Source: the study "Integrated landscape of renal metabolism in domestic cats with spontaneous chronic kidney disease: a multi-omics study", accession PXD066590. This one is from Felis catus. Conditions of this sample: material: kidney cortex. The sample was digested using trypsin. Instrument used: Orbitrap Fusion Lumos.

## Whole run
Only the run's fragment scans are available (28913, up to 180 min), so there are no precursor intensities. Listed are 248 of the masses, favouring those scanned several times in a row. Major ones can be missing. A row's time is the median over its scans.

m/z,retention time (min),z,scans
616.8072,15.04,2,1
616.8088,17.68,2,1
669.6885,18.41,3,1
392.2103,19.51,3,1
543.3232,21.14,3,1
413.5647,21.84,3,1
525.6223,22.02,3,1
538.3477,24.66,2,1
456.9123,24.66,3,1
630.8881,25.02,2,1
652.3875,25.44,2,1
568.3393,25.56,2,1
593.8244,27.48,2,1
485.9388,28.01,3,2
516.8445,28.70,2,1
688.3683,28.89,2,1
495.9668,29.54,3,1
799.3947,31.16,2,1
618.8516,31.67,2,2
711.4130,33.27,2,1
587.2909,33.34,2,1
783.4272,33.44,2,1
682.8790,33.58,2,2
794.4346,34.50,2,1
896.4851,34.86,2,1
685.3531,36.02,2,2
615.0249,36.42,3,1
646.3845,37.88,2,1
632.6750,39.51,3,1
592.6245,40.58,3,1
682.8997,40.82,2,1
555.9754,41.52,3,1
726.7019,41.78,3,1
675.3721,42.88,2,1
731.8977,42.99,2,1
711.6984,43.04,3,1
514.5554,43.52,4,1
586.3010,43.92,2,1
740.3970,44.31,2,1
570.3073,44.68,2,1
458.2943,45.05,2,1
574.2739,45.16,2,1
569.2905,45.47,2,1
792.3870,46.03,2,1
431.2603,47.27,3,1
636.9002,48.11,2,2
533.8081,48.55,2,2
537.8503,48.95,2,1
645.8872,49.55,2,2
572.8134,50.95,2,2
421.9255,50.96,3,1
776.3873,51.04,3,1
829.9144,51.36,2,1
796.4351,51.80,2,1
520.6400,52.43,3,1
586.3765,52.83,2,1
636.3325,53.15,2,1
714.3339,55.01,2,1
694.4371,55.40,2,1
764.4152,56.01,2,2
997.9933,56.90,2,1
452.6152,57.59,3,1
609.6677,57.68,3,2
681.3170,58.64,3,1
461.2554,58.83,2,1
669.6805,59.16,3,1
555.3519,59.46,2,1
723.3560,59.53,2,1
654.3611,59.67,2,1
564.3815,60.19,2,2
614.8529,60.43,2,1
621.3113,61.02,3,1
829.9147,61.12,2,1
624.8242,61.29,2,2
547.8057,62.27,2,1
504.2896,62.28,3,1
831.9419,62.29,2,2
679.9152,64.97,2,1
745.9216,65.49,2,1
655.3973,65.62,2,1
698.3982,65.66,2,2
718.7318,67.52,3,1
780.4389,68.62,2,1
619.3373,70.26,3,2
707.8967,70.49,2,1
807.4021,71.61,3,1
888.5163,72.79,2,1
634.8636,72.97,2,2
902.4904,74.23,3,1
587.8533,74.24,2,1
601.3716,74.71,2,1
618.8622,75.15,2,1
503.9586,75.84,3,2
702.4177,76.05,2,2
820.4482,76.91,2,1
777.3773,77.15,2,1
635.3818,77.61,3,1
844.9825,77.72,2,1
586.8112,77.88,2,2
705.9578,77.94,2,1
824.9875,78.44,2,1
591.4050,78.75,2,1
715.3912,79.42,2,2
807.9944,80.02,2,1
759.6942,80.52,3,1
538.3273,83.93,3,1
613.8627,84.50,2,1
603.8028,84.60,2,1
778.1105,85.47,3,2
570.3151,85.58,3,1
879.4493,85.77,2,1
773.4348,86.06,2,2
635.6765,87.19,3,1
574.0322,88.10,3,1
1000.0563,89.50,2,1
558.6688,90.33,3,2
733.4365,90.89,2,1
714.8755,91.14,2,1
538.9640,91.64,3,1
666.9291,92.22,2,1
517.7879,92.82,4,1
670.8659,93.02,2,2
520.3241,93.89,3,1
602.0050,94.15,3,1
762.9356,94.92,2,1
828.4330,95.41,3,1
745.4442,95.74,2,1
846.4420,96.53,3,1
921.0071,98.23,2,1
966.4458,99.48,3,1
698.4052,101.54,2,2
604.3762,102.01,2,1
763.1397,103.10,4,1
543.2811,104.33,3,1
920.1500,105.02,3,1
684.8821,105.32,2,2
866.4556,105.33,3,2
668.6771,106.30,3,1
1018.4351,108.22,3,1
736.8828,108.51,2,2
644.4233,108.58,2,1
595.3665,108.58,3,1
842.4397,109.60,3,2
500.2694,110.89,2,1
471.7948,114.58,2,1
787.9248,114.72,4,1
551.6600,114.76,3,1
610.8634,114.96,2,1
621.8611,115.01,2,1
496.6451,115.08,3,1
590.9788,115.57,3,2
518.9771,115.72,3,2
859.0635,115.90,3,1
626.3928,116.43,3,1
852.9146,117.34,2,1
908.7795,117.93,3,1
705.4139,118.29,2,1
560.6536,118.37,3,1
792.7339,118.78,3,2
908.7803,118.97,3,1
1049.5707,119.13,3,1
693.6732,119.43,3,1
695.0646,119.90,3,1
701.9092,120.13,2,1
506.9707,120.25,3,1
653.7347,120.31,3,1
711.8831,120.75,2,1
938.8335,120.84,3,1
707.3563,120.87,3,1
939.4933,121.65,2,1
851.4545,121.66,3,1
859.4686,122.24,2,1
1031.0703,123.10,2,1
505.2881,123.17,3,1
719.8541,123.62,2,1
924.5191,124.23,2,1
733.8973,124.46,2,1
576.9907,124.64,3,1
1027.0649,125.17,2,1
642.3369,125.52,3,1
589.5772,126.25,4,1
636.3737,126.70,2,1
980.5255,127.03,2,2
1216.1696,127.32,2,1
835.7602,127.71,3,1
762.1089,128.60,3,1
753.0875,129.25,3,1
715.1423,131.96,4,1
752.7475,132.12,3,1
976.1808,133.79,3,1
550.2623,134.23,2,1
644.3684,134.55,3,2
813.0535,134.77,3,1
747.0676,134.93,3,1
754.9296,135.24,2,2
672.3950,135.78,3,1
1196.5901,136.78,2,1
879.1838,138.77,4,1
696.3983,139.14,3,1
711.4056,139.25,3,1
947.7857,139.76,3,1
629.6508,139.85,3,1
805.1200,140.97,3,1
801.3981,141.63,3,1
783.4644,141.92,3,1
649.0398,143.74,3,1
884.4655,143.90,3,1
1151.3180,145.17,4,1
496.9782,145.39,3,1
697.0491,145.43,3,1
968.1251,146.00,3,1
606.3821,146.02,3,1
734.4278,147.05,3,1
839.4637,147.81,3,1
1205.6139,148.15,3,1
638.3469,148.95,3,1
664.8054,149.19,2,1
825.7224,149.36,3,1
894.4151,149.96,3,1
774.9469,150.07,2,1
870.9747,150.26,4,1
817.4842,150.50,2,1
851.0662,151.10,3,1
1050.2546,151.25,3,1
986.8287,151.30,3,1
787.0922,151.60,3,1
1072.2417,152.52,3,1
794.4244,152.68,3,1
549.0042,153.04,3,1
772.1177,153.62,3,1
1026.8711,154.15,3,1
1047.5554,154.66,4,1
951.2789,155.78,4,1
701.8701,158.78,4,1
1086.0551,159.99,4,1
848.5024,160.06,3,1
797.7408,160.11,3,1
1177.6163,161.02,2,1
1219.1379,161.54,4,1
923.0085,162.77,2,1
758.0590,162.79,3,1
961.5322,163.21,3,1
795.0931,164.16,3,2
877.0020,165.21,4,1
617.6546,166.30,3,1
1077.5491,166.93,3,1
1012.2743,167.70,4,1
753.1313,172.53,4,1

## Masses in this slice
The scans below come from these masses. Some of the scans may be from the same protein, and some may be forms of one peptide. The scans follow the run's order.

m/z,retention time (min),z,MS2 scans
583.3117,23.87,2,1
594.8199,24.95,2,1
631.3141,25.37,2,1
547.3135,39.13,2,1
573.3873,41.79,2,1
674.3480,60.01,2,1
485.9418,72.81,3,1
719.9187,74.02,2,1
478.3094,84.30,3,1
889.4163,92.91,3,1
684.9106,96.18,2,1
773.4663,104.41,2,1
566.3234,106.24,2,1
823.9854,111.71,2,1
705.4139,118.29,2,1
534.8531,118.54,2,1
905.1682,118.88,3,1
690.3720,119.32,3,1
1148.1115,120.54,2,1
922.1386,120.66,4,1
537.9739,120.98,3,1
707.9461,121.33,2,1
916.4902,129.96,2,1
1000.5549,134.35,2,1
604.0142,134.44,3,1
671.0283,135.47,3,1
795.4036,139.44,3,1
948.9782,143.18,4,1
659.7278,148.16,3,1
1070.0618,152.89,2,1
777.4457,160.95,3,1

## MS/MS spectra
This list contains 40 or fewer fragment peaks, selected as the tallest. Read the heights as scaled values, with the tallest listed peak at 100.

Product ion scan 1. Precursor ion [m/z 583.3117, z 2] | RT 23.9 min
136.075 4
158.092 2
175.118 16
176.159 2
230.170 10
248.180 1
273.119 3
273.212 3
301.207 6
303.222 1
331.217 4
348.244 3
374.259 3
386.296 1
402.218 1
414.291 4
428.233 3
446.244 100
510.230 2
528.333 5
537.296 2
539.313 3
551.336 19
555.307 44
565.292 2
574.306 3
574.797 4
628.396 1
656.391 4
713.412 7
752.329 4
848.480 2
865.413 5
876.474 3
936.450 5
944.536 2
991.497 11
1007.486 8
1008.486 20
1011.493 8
Assignment: (+229.16)-AINQGYDR
Assignment confidence: firm, 99%
Lower-ranked matches: -
Peak identities:
y1 175.118
b7 991.497
cleaved tag 230.170
b5 713.412
b1 301.207
b3 528.333
y7 865.413
b2 414.291
precursor-NH3(2+) 574.797
y6 752.329
b4 656.391
imm(Y) 136.075
y2-NH3 273.119
a1 273.212
b6 876.474
precursor-H2O(2+) 574.306
a6 848.480
y1-NH3 158.092
y4 510.230
a2 386.296
a4 628.396

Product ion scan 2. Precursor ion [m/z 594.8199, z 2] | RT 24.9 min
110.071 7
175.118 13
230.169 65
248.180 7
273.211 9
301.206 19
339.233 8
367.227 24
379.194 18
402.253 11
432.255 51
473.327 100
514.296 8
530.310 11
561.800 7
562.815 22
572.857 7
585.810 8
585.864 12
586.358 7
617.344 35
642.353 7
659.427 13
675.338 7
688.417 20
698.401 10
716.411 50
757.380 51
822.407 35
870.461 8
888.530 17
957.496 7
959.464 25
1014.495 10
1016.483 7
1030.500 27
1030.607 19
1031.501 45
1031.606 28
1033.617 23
Assignment: (+229.16)-HFQDLSGR
Assignment confidence: firm, 99%
Lower-ranked matches: -
Peak identities:
cleaved tag 230.169
y4 432.255
b4 757.380
y7 822.407
b1 367.227
b4(2+) 379.194
y1 175.118
b2 514.296
precursor-H2O(2+) 585.810
b5 870.461
a1 339.233
imm(H) 110.071
b6 957.496
b3 642.353
y6 675.338

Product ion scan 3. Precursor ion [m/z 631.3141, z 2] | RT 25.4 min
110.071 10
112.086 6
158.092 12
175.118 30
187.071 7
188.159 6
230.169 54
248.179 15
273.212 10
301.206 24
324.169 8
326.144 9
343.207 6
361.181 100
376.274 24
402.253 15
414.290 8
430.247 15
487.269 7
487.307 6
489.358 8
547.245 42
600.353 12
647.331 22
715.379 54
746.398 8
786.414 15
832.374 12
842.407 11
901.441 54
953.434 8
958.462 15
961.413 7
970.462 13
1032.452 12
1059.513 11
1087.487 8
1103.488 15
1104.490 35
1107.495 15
Assignment: (+229.16)-AEGLDADGER
Assignment confidence: firm, 99%
Lower-ranked matches: -
Peak identities:
y3 361.181
b5 715.379
b7 901.441
cleaved tag 230.169
y5 547.245
y1 175.118
b1 301.206
b2 430.247
b6 786.414
b8 958.462
a2 402.253
y8 832.374
y1-NH3 158.092
b4 600.353
a1 273.212
b3 487.269
internal EG 187.071
y9 961.413
imm(R-NH3) 112.086

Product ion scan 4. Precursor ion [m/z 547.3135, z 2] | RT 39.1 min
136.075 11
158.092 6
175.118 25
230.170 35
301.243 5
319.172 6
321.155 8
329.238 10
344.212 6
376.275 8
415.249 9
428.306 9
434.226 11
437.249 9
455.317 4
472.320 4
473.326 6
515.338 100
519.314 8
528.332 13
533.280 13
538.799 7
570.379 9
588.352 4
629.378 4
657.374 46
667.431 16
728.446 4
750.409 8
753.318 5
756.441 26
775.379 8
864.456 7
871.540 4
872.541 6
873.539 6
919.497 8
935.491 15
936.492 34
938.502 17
Assignment: (+229.16)-NALEVYR
Assignment confidence: firm, 99%
Lower-ranked matches: -
Peak identities:
b4 657.374
cleaved tag 230.170
b5 756.441
y1 175.118
b3 528.332
imm(Y) 136.075
b2 415.249
y3 437.249
y2-NH3 321.155
b6 919.497
y6 750.409
precursor-NH3(2+) 538.799
y1-NH3 158.092
b1 344.212
a4 629.378
a5 728.446

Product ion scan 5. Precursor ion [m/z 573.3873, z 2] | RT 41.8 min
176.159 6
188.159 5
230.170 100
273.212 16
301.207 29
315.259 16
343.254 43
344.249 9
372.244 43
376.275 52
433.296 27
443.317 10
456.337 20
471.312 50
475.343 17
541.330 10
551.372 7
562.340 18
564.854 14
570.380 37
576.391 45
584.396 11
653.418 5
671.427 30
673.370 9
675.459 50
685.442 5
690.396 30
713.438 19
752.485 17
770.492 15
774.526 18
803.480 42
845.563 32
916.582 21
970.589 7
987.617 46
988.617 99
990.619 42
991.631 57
Assignment: (+229.16)-AAVVTVK(+229.16)
Assignment confidence: firm, 99%
Lower-ranked matches: -
Peak identities:
cleaved tag 230.170
y1 376.275
y4 675.459
b3 471.312
y3 576.391
b2 372.244
b4 570.380
y6 845.563
b5 671.427
b1 301.207
y5 774.526
y2 475.343
b6-H2O 752.485
a1 273.212
b6 770.492
a3 443.317
a2 344.249
b5-H2O 653.418

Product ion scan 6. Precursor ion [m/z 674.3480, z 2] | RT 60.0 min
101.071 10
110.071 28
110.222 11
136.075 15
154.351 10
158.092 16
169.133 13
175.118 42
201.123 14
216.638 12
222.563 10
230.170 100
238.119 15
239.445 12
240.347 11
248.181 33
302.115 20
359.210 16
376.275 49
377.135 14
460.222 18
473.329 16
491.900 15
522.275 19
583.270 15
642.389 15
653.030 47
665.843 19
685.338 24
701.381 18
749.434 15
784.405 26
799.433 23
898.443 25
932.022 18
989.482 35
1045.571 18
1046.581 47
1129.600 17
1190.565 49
Assignment: (+229.16)-EYYVNQFR
Assignment confidence: firm, 99%
Lower-ranked matches: -
Peak identities:
cleaved tag 230.170
y1 175.118
y7 989.482
b4 784.405
b5 898.443
b3 685.338
b2 522.275
y1-NH3 158.092
b1 359.210
imm(Y) 136.075
imm(Q) 101.071

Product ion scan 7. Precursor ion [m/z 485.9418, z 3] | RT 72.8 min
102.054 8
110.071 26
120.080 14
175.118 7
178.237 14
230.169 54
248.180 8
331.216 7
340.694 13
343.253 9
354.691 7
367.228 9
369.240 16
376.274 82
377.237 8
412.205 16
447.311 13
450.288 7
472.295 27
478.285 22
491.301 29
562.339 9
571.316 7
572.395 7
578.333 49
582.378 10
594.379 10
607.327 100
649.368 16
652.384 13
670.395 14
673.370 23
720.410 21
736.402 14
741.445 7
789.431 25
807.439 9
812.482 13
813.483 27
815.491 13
Assignment: (+229.16)-TFEISASDK(+229.16)
Assignment confidence: firm, 99%
Lower-ranked matches: -
Peak identities:
b3 607.327
y1 376.274
cleaved tag 230.169
y3 578.333
y2 491.301
b5-H2O 789.431
b2 478.285
b4 720.410
y4 649.368
y5 736.402
imm(F) 120.080
b5 807.439
imm(E) 102.054
b1 331.216
a2 450.288

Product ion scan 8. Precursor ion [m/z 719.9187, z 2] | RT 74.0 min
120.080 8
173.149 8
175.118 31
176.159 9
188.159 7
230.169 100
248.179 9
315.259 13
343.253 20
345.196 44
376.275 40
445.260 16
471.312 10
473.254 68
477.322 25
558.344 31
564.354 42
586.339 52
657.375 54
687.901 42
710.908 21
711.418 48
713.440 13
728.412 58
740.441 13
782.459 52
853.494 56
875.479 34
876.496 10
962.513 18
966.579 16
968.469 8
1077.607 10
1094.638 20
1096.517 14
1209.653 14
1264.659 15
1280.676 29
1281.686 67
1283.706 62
Assignment: (+229.16)-DQIAAFSTK(+229.16)
Assignment confidence: firm, 99%
Lower-ranked matches: -
Peak identities:
cleaved tag 230.169
b2 473.254
b5 728.412
y6 853.494
b4 657.375
y5 782.459
b3 586.339
y4 711.418
b1 345.196
y3 564.354
y1 376.275
b6 875.479
a3 558.344
y2 477.322
precursor-H2O(2+) 710.908
y8 1094.638
b7 962.513
y7 966.579
a2 445.260
y8-NH3 1077.607
imm(F) 120.080

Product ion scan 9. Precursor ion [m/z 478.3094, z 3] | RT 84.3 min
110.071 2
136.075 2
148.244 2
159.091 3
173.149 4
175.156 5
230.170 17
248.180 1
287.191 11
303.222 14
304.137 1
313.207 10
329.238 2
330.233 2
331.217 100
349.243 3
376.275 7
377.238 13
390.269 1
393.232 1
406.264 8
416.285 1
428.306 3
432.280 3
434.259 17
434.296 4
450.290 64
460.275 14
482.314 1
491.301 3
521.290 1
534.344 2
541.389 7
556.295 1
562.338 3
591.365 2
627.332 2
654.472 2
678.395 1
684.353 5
Assignment: (+229.16)-VVLITSGGTK(+229.16)
Assignment confidence: good, 90%
Lower-ranked matches: -
Peak identities:
cleaved tag 230.170
y1 376.275
b3 541.389
b2 428.306
b4 654.472
b1 329.238
y3 534.344
y4 591.365
y5 678.395

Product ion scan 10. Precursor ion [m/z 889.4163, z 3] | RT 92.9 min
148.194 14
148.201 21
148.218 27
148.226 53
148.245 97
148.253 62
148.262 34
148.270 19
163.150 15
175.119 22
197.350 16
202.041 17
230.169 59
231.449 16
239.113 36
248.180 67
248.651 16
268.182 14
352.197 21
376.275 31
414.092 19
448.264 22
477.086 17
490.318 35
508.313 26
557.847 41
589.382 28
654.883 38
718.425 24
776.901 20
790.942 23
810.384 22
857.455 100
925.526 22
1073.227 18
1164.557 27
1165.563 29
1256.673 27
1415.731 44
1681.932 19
Assignment: unassigned

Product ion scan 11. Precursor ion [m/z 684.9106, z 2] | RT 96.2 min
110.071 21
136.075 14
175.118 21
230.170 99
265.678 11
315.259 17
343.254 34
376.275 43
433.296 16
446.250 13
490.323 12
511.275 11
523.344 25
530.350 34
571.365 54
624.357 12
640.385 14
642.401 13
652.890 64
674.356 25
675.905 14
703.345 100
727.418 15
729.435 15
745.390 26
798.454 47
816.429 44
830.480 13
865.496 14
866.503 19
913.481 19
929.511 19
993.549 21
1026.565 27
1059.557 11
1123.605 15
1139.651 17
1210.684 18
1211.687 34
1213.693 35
Assignment: (+229.16)-LLDASTYK(+229.16)
Assignment confidence: firm, 99%
Lower-ranked matches: -
Peak identities:
cleaved tag 230.170
b3 571.365
y5 798.454
y1 376.275
b1 343.254
y7 1026.565
b7 993.549
y6 913.481
a1 315.259
y4 727.418
b5 729.435
imm(Y) 136.075
y3 640.385
precursor-H2O(2+) 675.905
b4 642.401
b6 830.480

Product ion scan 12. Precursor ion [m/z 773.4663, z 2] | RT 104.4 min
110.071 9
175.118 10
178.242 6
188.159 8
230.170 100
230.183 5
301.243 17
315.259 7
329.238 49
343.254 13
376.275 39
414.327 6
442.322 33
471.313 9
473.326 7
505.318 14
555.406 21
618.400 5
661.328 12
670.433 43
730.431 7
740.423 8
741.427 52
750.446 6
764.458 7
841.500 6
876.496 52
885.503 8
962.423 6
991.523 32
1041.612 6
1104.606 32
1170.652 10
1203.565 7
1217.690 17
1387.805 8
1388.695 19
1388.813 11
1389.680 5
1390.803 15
Assignment: (+229.16)-VILN(+0.98)GNSLEK(+229.16)
Assignment confidence: firm, 99%
Lower-ranked matches: -
Peak identities:
cleaved tag 230.170
y6 876.496
b1 329.238
b4 670.433
y1 376.275
b2 442.322
y7 991.523
y8 1104.606
b3 555.406
y9 1217.690
a1 301.243
y2 505.318
b9 1170.652
precursor-H2O(2+) 764.458
b6 841.500
b8 1041.612
a2 414.327
y3 618.400

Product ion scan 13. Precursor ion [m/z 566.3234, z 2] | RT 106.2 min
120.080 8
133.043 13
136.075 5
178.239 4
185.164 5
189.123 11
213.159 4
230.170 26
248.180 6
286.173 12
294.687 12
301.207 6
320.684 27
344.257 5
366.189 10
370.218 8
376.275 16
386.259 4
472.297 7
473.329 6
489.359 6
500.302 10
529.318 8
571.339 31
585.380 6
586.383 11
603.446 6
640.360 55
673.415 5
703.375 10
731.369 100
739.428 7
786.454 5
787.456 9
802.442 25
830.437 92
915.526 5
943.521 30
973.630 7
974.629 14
Assignment: (+229.16)-GVGGAC(+57.02)VLVA
Assignment confidence: firm, 99%
Lower-ranked matches: -
Peak identities:
b6 731.369
b7 830.437
b5 571.339
b8 943.521
cleaved tag 230.170
a7 802.442
imm(C(cam)) 133.043
y2 189.123
a6 703.375
b4 500.302
internal VL-CO 185.164
a8 915.526
b2 386.259
internal VL 213.159

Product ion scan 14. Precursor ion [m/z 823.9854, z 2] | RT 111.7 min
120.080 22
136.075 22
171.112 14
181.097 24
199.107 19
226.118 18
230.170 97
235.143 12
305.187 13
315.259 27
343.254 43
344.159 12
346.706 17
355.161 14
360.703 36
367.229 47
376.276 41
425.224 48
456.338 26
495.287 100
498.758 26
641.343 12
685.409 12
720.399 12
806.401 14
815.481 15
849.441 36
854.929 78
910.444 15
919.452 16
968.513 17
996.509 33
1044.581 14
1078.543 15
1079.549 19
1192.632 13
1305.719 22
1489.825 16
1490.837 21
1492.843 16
Assignment: (+229.16)-ILLSEEEVEK(+229.16)
Assignment confidence: good, 90%
Lower-ranked matches: -
Peak identities:
cleaved tag 230.170
b1 343.254
y1 376.276
a1 315.259
b2 456.338
y7 iso1 1079.549
precursor-NH3(2+) 815.481
y7 1078.543

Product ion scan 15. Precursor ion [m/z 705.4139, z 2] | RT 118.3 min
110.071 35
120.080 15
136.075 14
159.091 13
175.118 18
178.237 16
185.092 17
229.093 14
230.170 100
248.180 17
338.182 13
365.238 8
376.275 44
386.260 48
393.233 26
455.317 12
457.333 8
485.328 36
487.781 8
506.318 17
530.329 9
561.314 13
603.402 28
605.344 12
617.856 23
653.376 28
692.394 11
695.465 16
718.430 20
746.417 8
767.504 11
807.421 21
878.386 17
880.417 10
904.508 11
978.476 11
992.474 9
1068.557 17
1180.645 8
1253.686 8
Assignment: (+229.16)-YLWN(+0.98)NIK(+229.16)
Assignment confidence: firm, 99%
Lower-ranked matches: -
Peak identities:
cleaved tag 230.170
y1 376.275
y3 603.402
b1 393.233
b4 807.421
y4 718.430
b2 506.318
imm(Y) 136.075
imm(W) 159.091
b3 692.394
y5 904.508
a1 365.238

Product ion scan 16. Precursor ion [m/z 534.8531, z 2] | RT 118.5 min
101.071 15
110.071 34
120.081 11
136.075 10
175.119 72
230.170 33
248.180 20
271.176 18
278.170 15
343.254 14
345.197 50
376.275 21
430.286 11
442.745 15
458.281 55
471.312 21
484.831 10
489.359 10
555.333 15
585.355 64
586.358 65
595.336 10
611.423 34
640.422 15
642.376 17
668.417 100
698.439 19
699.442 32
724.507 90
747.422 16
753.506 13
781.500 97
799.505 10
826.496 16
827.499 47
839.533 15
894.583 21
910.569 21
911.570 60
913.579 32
Assignment: no reliable match

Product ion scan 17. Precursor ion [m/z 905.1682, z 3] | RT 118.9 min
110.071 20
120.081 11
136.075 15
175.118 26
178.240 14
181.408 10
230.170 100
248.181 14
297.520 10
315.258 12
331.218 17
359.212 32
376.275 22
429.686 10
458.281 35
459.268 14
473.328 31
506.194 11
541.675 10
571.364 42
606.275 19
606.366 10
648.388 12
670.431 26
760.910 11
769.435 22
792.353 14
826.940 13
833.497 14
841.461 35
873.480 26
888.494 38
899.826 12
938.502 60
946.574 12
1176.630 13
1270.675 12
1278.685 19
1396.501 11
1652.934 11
Assignment: (+229.16)-EVIVYLDDNQK(+229.16)PPVGEGLNR
Assignment confidence: firm, 99%
Lower-ranked matches: -
Peak identities:
cleaved tag 230.170
y9 938.502
b3 571.364
b11(2+) 888.494
b2 458.281
y8 841.461
b1 359.212
b4 670.431
y1 175.118
y12(2+) 769.435
a1 331.218
imm(Y) 136.075
b5 833.497
y4 459.268
b8 1176.630
y13(2+) 826.940
b6 946.574
y10(2+) 648.388
y12-NH3(2+) 760.910

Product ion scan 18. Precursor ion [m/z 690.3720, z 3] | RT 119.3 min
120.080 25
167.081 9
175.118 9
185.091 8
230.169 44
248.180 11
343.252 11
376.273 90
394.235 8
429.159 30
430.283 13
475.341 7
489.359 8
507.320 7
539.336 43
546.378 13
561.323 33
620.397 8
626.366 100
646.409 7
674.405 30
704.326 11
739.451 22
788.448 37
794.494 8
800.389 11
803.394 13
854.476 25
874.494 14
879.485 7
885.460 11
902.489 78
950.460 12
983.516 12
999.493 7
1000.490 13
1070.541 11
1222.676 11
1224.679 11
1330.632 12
Assignment: (+229.16)-ISMINNPSEDISYK(+229.16)
Assignment confidence: firm, 99%
Lower-ranked matches: -
Peak identities:
y3 626.366
y1 376.273
b6 902.489
cleaved tag 230.169
y2 539.336
b5 788.448
b3 561.323
internal PSED 429.159
b4 674.405
y5 854.476
y4 739.451
a6 874.494
b2 430.283
y6 983.516
b10 1330.632
b1 343.252
b6-NH3 885.460
y7 1070.541
internal PS-H2O 167.081
internal PS 185.091
a4 646.409

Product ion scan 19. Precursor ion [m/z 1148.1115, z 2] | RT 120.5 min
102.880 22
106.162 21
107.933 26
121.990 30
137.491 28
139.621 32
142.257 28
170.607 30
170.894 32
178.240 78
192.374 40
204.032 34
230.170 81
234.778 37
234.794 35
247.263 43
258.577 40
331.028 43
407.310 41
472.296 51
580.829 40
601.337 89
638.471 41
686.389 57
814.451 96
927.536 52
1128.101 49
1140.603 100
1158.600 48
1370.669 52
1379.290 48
Assignment: (+229.16)-IEEVNLPDNINEGQVQVR
Assignment confidence: good, 90%
Lower-ranked matches: -
Peak identities:
b5 814.451
b3 601.337
cleaved tag 230.170
y6 686.389
b6 927.536
b2 472.296

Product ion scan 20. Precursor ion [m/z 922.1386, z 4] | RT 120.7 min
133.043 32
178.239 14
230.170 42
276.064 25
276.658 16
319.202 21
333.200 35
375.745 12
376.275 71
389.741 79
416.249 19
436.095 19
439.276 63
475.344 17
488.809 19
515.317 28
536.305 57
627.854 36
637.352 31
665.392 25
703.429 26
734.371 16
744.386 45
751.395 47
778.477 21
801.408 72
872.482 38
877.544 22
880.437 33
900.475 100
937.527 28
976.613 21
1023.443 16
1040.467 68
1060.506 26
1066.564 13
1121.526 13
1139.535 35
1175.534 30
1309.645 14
Assignment: (+229.16)-WVNDGVC(+57.02)DC(+57.02)C(+57.02)DGTDEYNSGIVC(+57.02)ENTC(+57.02)K(+229.16)
Assignment confidence: firm, 99%
Lower-ranked matches: -
Peak identities:
b6 900.475
b5 801.408
y1 376.275
y6 1040.467
y2 536.305
y4 751.395
b4 744.386
cleaved tag 230.170
a6 872.482
y7 1139.535
y5 880.437
imm(C(cam)) 133.043
y3 637.352
b8 1175.534
b2 515.317
b7 1060.506
internal C(+57.02)D 276.064
internal C(+57.02)DC(+57.02) 436.095
b1 416.249
y4-NH3 734.371
y6-NH3 1023.443
y9 1309.645
y7-H2O 1121.526
Likely interfering peptide: (+229.16)-GAHGIIVVYDVTDQESFNNVK(+229.16) [z=3] - y2 475.344, b5 665.392, y4 703.429, b6 778.477, b7 877.544, y6 937.527, b8 976.613, y7 1066.564

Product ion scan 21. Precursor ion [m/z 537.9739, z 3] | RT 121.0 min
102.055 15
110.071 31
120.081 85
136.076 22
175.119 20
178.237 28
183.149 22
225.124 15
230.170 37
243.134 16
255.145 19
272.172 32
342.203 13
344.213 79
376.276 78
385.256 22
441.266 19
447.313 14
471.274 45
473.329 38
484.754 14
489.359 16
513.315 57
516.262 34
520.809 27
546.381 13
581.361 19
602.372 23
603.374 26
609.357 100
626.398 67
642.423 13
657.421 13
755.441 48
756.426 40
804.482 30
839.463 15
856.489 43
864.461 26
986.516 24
Assignment: (+229.16)-NPPAFTELQLPR
Assignment confidence: firm, 99%
Lower-ranked matches: -
Peak identities:
b4 609.357
imm(F) 120.081
b1 344.213
y5 626.398
y4 513.315
y6 755.441
y7 856.489
b5 756.426
cleaved tag 230.170
y2 272.172
b7 986.516
y3 385.256
y1 175.119
b2 441.266
a4 581.361
y2-NH3 255.145
internal EL 243.134
internal EL-H2O 225.124
imm(E) 102.055
b6-H2O 839.463

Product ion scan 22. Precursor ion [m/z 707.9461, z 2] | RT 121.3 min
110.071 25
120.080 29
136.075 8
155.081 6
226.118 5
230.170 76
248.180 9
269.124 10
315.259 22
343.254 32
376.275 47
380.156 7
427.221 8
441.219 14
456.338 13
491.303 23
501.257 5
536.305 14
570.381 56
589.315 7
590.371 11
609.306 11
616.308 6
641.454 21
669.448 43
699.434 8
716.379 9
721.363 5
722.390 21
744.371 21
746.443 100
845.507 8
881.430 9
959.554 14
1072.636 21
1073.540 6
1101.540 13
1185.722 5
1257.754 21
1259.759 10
Assignment: unassigned

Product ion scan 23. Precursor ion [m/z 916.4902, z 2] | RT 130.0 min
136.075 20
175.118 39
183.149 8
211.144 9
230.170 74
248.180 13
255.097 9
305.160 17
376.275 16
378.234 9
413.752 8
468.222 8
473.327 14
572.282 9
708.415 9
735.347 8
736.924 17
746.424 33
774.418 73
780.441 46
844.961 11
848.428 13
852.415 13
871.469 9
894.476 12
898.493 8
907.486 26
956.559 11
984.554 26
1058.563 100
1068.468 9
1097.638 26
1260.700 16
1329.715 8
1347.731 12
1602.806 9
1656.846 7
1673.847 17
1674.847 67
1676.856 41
Assignment: (+42.01)-TESGK(+229.16)PILYSYFR
Assignment confidence: firm, 99%
Lower-ranked matches: -
Peak identities:
y8 1058.563
cleaved tag 230.170
b5 774.418
y11(2+) 780.441
y1 175.118
a5 746.424
b8 1097.638
b7 984.554
precursor-H2O(2+) 907.486
imm(Y) 136.075
y10(2+) 736.924
y2-NH3 305.160
b9 1260.700
y6 848.428
b10 1347.731
a7 956.559
y12(2+) 844.961
y4 572.282
y9(2+) 708.415
b2-H2O 255.097
internal PI 211.144
b6 871.469
y3-NH3 468.222
internal PI-CO 183.149
y5 735.347
b10-H2O 1329.715

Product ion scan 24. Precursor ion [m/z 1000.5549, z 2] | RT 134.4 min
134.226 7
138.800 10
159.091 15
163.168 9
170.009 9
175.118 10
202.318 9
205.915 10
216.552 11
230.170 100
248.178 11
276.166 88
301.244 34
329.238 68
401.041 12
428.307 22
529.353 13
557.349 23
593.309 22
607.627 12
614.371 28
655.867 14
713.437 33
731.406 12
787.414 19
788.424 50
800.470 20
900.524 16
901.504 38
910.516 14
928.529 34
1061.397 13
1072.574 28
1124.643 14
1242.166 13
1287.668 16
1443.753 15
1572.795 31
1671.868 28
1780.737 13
Assignment: (+229.16)-VVEGVSQPVWLVSDTR
Assignment confidence: firm, 99%
Lower-ranked matches: -
Peak identities:
cleaved tag 230.170
y2 276.166
b1 329.238
a1 301.244
b7 928.529
b5 713.437
y14 1572.795
y15 1671.868
b4 614.371
y9 1072.574
b3 557.349
b2 428.307
b6 800.470
y11 1287.668
imm(W) 159.091
y13 1443.753
b9 1124.643
b7-H2O 910.516
a3 529.353
y1 175.118

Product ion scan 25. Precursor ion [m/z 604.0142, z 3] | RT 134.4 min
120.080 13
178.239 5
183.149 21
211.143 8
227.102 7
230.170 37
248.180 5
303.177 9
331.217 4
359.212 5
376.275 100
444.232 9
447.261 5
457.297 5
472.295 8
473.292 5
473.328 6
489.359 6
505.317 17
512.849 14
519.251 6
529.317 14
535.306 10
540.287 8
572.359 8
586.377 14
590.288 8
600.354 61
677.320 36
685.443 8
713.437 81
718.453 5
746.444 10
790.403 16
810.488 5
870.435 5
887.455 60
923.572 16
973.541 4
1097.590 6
Assignment: (+229.16)-ELGALPLPLSASEQR
Assignment confidence: firm, 99%
Lower-ranked matches: -
Peak identities:
b5 713.437
b4 600.354
y8 887.455
cleaved tag 230.170
y6 677.320
internal LP-CO 183.149
y7 790.403
b7 923.572
b3 529.317
y2 303.177
y8(2+) 444.232
b2 472.295
a5 685.443
internal LP 211.143
y5 590.288
a4 572.359
y4 519.251
y10 1097.590
b1 359.212
b6 810.488
y8-NH3 870.435
a1 331.217

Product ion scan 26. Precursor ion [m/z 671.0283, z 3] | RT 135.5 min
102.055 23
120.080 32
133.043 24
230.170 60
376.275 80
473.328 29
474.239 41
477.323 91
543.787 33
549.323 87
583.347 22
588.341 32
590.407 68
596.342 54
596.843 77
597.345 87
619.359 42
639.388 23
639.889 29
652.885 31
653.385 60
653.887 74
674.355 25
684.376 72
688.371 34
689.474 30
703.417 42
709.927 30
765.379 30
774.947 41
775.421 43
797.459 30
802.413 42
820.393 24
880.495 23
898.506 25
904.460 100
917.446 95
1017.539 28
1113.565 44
Assignment: (+229.16)-EDPLLTPVPASENPFR
Assignment confidence: good, 90%
Lower-ranked matches: -
Peak identities:
y8 917.446
b4 684.376
cleaved tag 230.170
y10 1113.565
b2 474.239
imm(F) 120.080
b5 797.459
b6 898.506
y7 820.393
imm(E) 102.055
b6-H2O 880.495

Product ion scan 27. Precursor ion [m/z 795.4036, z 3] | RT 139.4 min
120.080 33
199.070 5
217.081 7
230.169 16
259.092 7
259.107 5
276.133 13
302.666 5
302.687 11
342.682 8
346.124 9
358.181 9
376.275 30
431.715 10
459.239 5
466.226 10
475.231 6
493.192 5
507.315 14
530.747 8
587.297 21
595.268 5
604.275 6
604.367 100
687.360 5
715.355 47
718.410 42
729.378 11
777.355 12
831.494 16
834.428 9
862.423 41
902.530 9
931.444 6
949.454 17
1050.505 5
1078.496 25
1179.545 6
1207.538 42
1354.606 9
Assignment: (+229.16)-DGGQQFSEEFQALNPMK(+229.16)
Assignment confidence: firm, 99%
Lower-ranked matches: -
Peak identities:
y3 604.367
b5 715.355
b9 1207.538
y4 718.410
b6 862.423
imm(F) 120.080
y1 376.275
b8 1078.496
b4 587.297
b7 949.454
cleaved tag 230.169
y5 831.494
y2 507.315
internal QF 276.133
y3(2+) 302.687
b10 1354.606
y6 902.530
internal SEE 346.124
a6 834.428
internal SE 217.081
internal EE 259.092
b7-H2O 931.444
a9 1179.545
b3 459.239
a5 687.360
a8 1050.505
internal FSEE 493.192
internal SE-H2O 199.070

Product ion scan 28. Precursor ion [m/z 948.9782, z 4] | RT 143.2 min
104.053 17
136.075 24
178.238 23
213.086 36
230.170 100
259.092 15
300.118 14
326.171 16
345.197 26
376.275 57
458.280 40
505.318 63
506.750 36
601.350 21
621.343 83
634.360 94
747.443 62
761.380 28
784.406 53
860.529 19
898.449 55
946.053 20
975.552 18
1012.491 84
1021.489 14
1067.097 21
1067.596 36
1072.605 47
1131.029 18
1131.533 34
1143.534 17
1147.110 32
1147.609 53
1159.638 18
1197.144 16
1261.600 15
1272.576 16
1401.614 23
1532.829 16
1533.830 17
Assignment: (+229.16)-DIYYNNMEEVC(+57.02)GGEK(+229.16)PYLSPDILEEK(+229.16)
Assignment confidence: firm, 99%
Lower-ranked matches: -
Peak identities:
cleaved tag 230.170
y3 634.360
b6 1012.491
b3 621.343
y2 505.318
y4 747.443
y1 376.275
b5 898.449
b4 784.406
y16(2+) iso1 1147.609
y7 1072.605
b2 458.280
internal PD 213.086
y15(2+) iso1 1067.596
b15(2+) iso1 1131.533
y16(2+) 1147.110
b1 345.197
imm(Y) 136.075
b9 1401.614
internal GGEK(+229.16) 601.350
y15(2+) 1067.097
y5 860.529
b15(2+) 1131.029
y6 975.552
y8 1159.638
y11 iso1 1533.830
b7 1143.534
imm(M) 104.053
internal PDI 326.171
b8 1272.576
y11 1532.829
internal EE 259.092
internal SPD 300.118

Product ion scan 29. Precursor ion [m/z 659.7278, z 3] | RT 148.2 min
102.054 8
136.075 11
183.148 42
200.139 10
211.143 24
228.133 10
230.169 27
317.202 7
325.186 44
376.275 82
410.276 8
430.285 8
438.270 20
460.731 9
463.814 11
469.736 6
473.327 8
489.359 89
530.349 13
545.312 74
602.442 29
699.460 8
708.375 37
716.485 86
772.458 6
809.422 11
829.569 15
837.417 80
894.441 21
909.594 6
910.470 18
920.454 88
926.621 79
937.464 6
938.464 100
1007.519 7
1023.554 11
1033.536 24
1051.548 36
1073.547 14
Assignment: (+229.16)-SIDYETIPINLIK(+229.16)
Assignment confidence: firm, 99%
Lower-ranked matches: -
Peak identities:
b6 938.464
y2 489.359
b6-H2O 920.454
y4 716.485
y1 376.275
b5 837.417
y6 926.621
b3 545.312
internal PIN 325.186
internal IP-CO 183.148
b4 708.375
b7 1051.548
y3 602.442
cleaved tag 230.169
b7-H2O 1033.536
internal IP 211.143
internal IPIN 438.270
a6 910.470
y5 829.569
a7 1023.554
imm(Y) 136.075
y6(2+) 463.814
a5 809.422
internal IN 228.133
internal IN-CO 200.139
y4-NH3 699.460
b2 430.285
imm(E) 102.054
b1 317.202
y6-NH3 909.594

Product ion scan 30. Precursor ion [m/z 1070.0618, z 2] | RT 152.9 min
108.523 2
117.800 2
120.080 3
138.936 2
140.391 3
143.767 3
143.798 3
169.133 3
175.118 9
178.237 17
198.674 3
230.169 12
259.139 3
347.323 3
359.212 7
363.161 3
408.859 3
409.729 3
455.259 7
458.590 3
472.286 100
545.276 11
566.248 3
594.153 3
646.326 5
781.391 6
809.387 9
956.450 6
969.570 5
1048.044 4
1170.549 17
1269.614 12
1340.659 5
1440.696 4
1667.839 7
Assignment: (+229.16)-EGETYFDVVAVIDPVTR
Assignment confidence: firm, 99%
Lower-ranked matches: -
Peak identities:
y4 472.286
b8 1170.549
cleaved tag 230.169
b9 1269.614
b3 545.276
y1 175.118
b5 809.387
y4-NH3 455.259
b13 1667.839
b1 359.212
a5 781.391
b6 956.450
y9 969.570
b4 646.326
b10 1340.659
y2-NH3 259.139
imm(F) 120.080

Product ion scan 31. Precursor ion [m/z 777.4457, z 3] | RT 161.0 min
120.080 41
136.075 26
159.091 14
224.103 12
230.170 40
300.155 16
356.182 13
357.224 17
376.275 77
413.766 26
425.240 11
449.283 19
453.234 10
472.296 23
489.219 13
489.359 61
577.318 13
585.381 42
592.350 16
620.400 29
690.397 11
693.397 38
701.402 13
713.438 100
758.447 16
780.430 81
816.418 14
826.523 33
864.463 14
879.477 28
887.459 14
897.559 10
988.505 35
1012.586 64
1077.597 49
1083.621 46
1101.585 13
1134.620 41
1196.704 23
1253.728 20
Assignment: (+229.16)-ELLQLADALGPSIC(+57.02)MLK(+229.16)
Assignment confidence: firm, 99%
Lower-ranked matches: -
Peak identities:
b4 713.438
y4 780.430
y1 376.275
b7 1012.586
y2 489.359
y7 1077.597
b8 1083.621
b3 585.381
y8 1134.620
cleaved tag 230.170
b5 826.523
y3 620.400
b2 472.296
b9 1196.704
b10 1253.728
internal LAD 300.155
y14-H2O(2+) 864.463
b6 897.559

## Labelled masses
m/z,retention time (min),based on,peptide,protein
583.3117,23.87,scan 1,(+229.16)-AINQGYDR,LRPAP1
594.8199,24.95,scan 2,(+229.16)-HFQDLSGR,LRPAP1
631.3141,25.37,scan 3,(+229.16)-AEGLDADGER,LRPAP1
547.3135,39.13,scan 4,(+229.16)-NALEVYR,PPCS
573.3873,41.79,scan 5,(+229.16)-AAVVTVK(+229.16),PZP
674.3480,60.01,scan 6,(+229.16)-EYYVNQFR,REPS2
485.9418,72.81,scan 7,(+229.16)-TFEISASDK(+229.16),SWAP70
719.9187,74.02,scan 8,(+229.16)-DQIAAFSTK(+229.16),CA4
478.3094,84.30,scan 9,(+229.16)-VVLITSGGTK(+229.16),PPCS
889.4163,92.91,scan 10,unknown,-
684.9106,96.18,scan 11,(+229.16)-LLDASTYK(+229.16),PMVK
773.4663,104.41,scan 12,(+229.16)-VILN(+0.98)GNSLEK(+229.16),PTGR2
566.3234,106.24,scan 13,(+229.16)-GVGGAC(+57.02)VLVA,RPL27A
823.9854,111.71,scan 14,(+229.16)-ILLSEEEVEK(+229.16),PPCS
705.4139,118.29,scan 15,(+229.16)-YLWN(+0.98)NIK(+229.16),PCYOX1
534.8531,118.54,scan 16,unknown,-
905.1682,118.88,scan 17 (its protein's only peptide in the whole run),(+229.16)-EVIVYLDDNQK(+229.16)PPVGEGLNR,NUP98 (rests on one peptide)
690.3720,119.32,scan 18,(+229.16)-ISMINNPSEDISYK(+229.16),UGGT1
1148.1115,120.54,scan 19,(+229.16)-IEEVNLPDNINEGQVQVR,PTGR2
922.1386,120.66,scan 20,(+229.16)-WVNDGVC(+57.02)DC(+57.02)C(+57.02)DGTDEYNSGIVC(+57.02)ENTC(+57.02)K(+229.16),PRKCSH
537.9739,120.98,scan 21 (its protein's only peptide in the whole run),(+229.16)-NPPAFTELQLPR,PDE12 (rests on one peptide)
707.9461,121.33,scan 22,unknown,-
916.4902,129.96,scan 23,(+42.01)-TESGK(+229.16)PILYSYFR,GSTZ1
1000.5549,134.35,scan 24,(+229.16)-VVEGVSQPVWLVSDTR,PMVK
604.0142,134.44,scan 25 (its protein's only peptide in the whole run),(+229.16)-ELGALPLPLSASEQR,STX12 (rests on one peptide)
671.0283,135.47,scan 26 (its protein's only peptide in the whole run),(+229.16)-EDPLLTPVPASENPFR,GNG2 (rests on one peptide)
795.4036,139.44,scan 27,(+229.16)-DGGQQFSEEFQALNPMK(+229.16),GSTZ1
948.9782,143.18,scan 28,(+229.16)-DIYYNNMEEVC(+57.02)GGEK(+229.16)PYLSPDILEEK(+229.16),ATL3
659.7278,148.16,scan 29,(+229.16)-SIDYETIPINLIK(+229.16),GSTZ1
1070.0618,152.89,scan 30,(+229.16)-EGETYFDVVAVIDPVTR,UGGT1
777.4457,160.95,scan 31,(+229.16)-ELLQLADALGPSIC(+57.02)MLK(+229.16),UMPS

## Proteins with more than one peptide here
- Scans 1, 2 and 3: 3 peptides of LDL receptor related protein associated protein 1 (LRPAP1, A0ABI7ZB08). These scans cover residues 198-207, 385-392 and 497-504 of its 513 residues.
- Scans 4, 9 and 14: 3 peptides of DNA/pantothenate metabolism flavoprotein C-terminal domain-containing protein (PPCS, A0ABI8ABC3). These scans cover residues 112-121, 350-356 and 383-392 of its 416 residues.
- Scans 11 and 24: 2 peptides of Phosphomevalonate kinase (PMVK, A0ABI7YYI8). These scans cover residues 79-86 and 112-127 of its 209 residues.
- Scans 12 and 19: 2 peptides of Prostaglandin reductase 2 (PTGR2, A0ABI8A830). These scans cover residues 83-100 and 165-174 of its 409 residues.
- Scans 18 and 30: 2 peptides of UDP-glucose glycoprotein glucosyltransferase 1 (UGGT1, A0ABI7YAP5). These scans cover residues 793-806 and 982-998 of its 1556 residues.
- Scans 23, 27 and 29: 3 peptides of maleylacetoacetate isomerase (GSTZ1, A0ABI7ZNH4). These scans cover residues 2-14 and 29-58 of its 217 residues.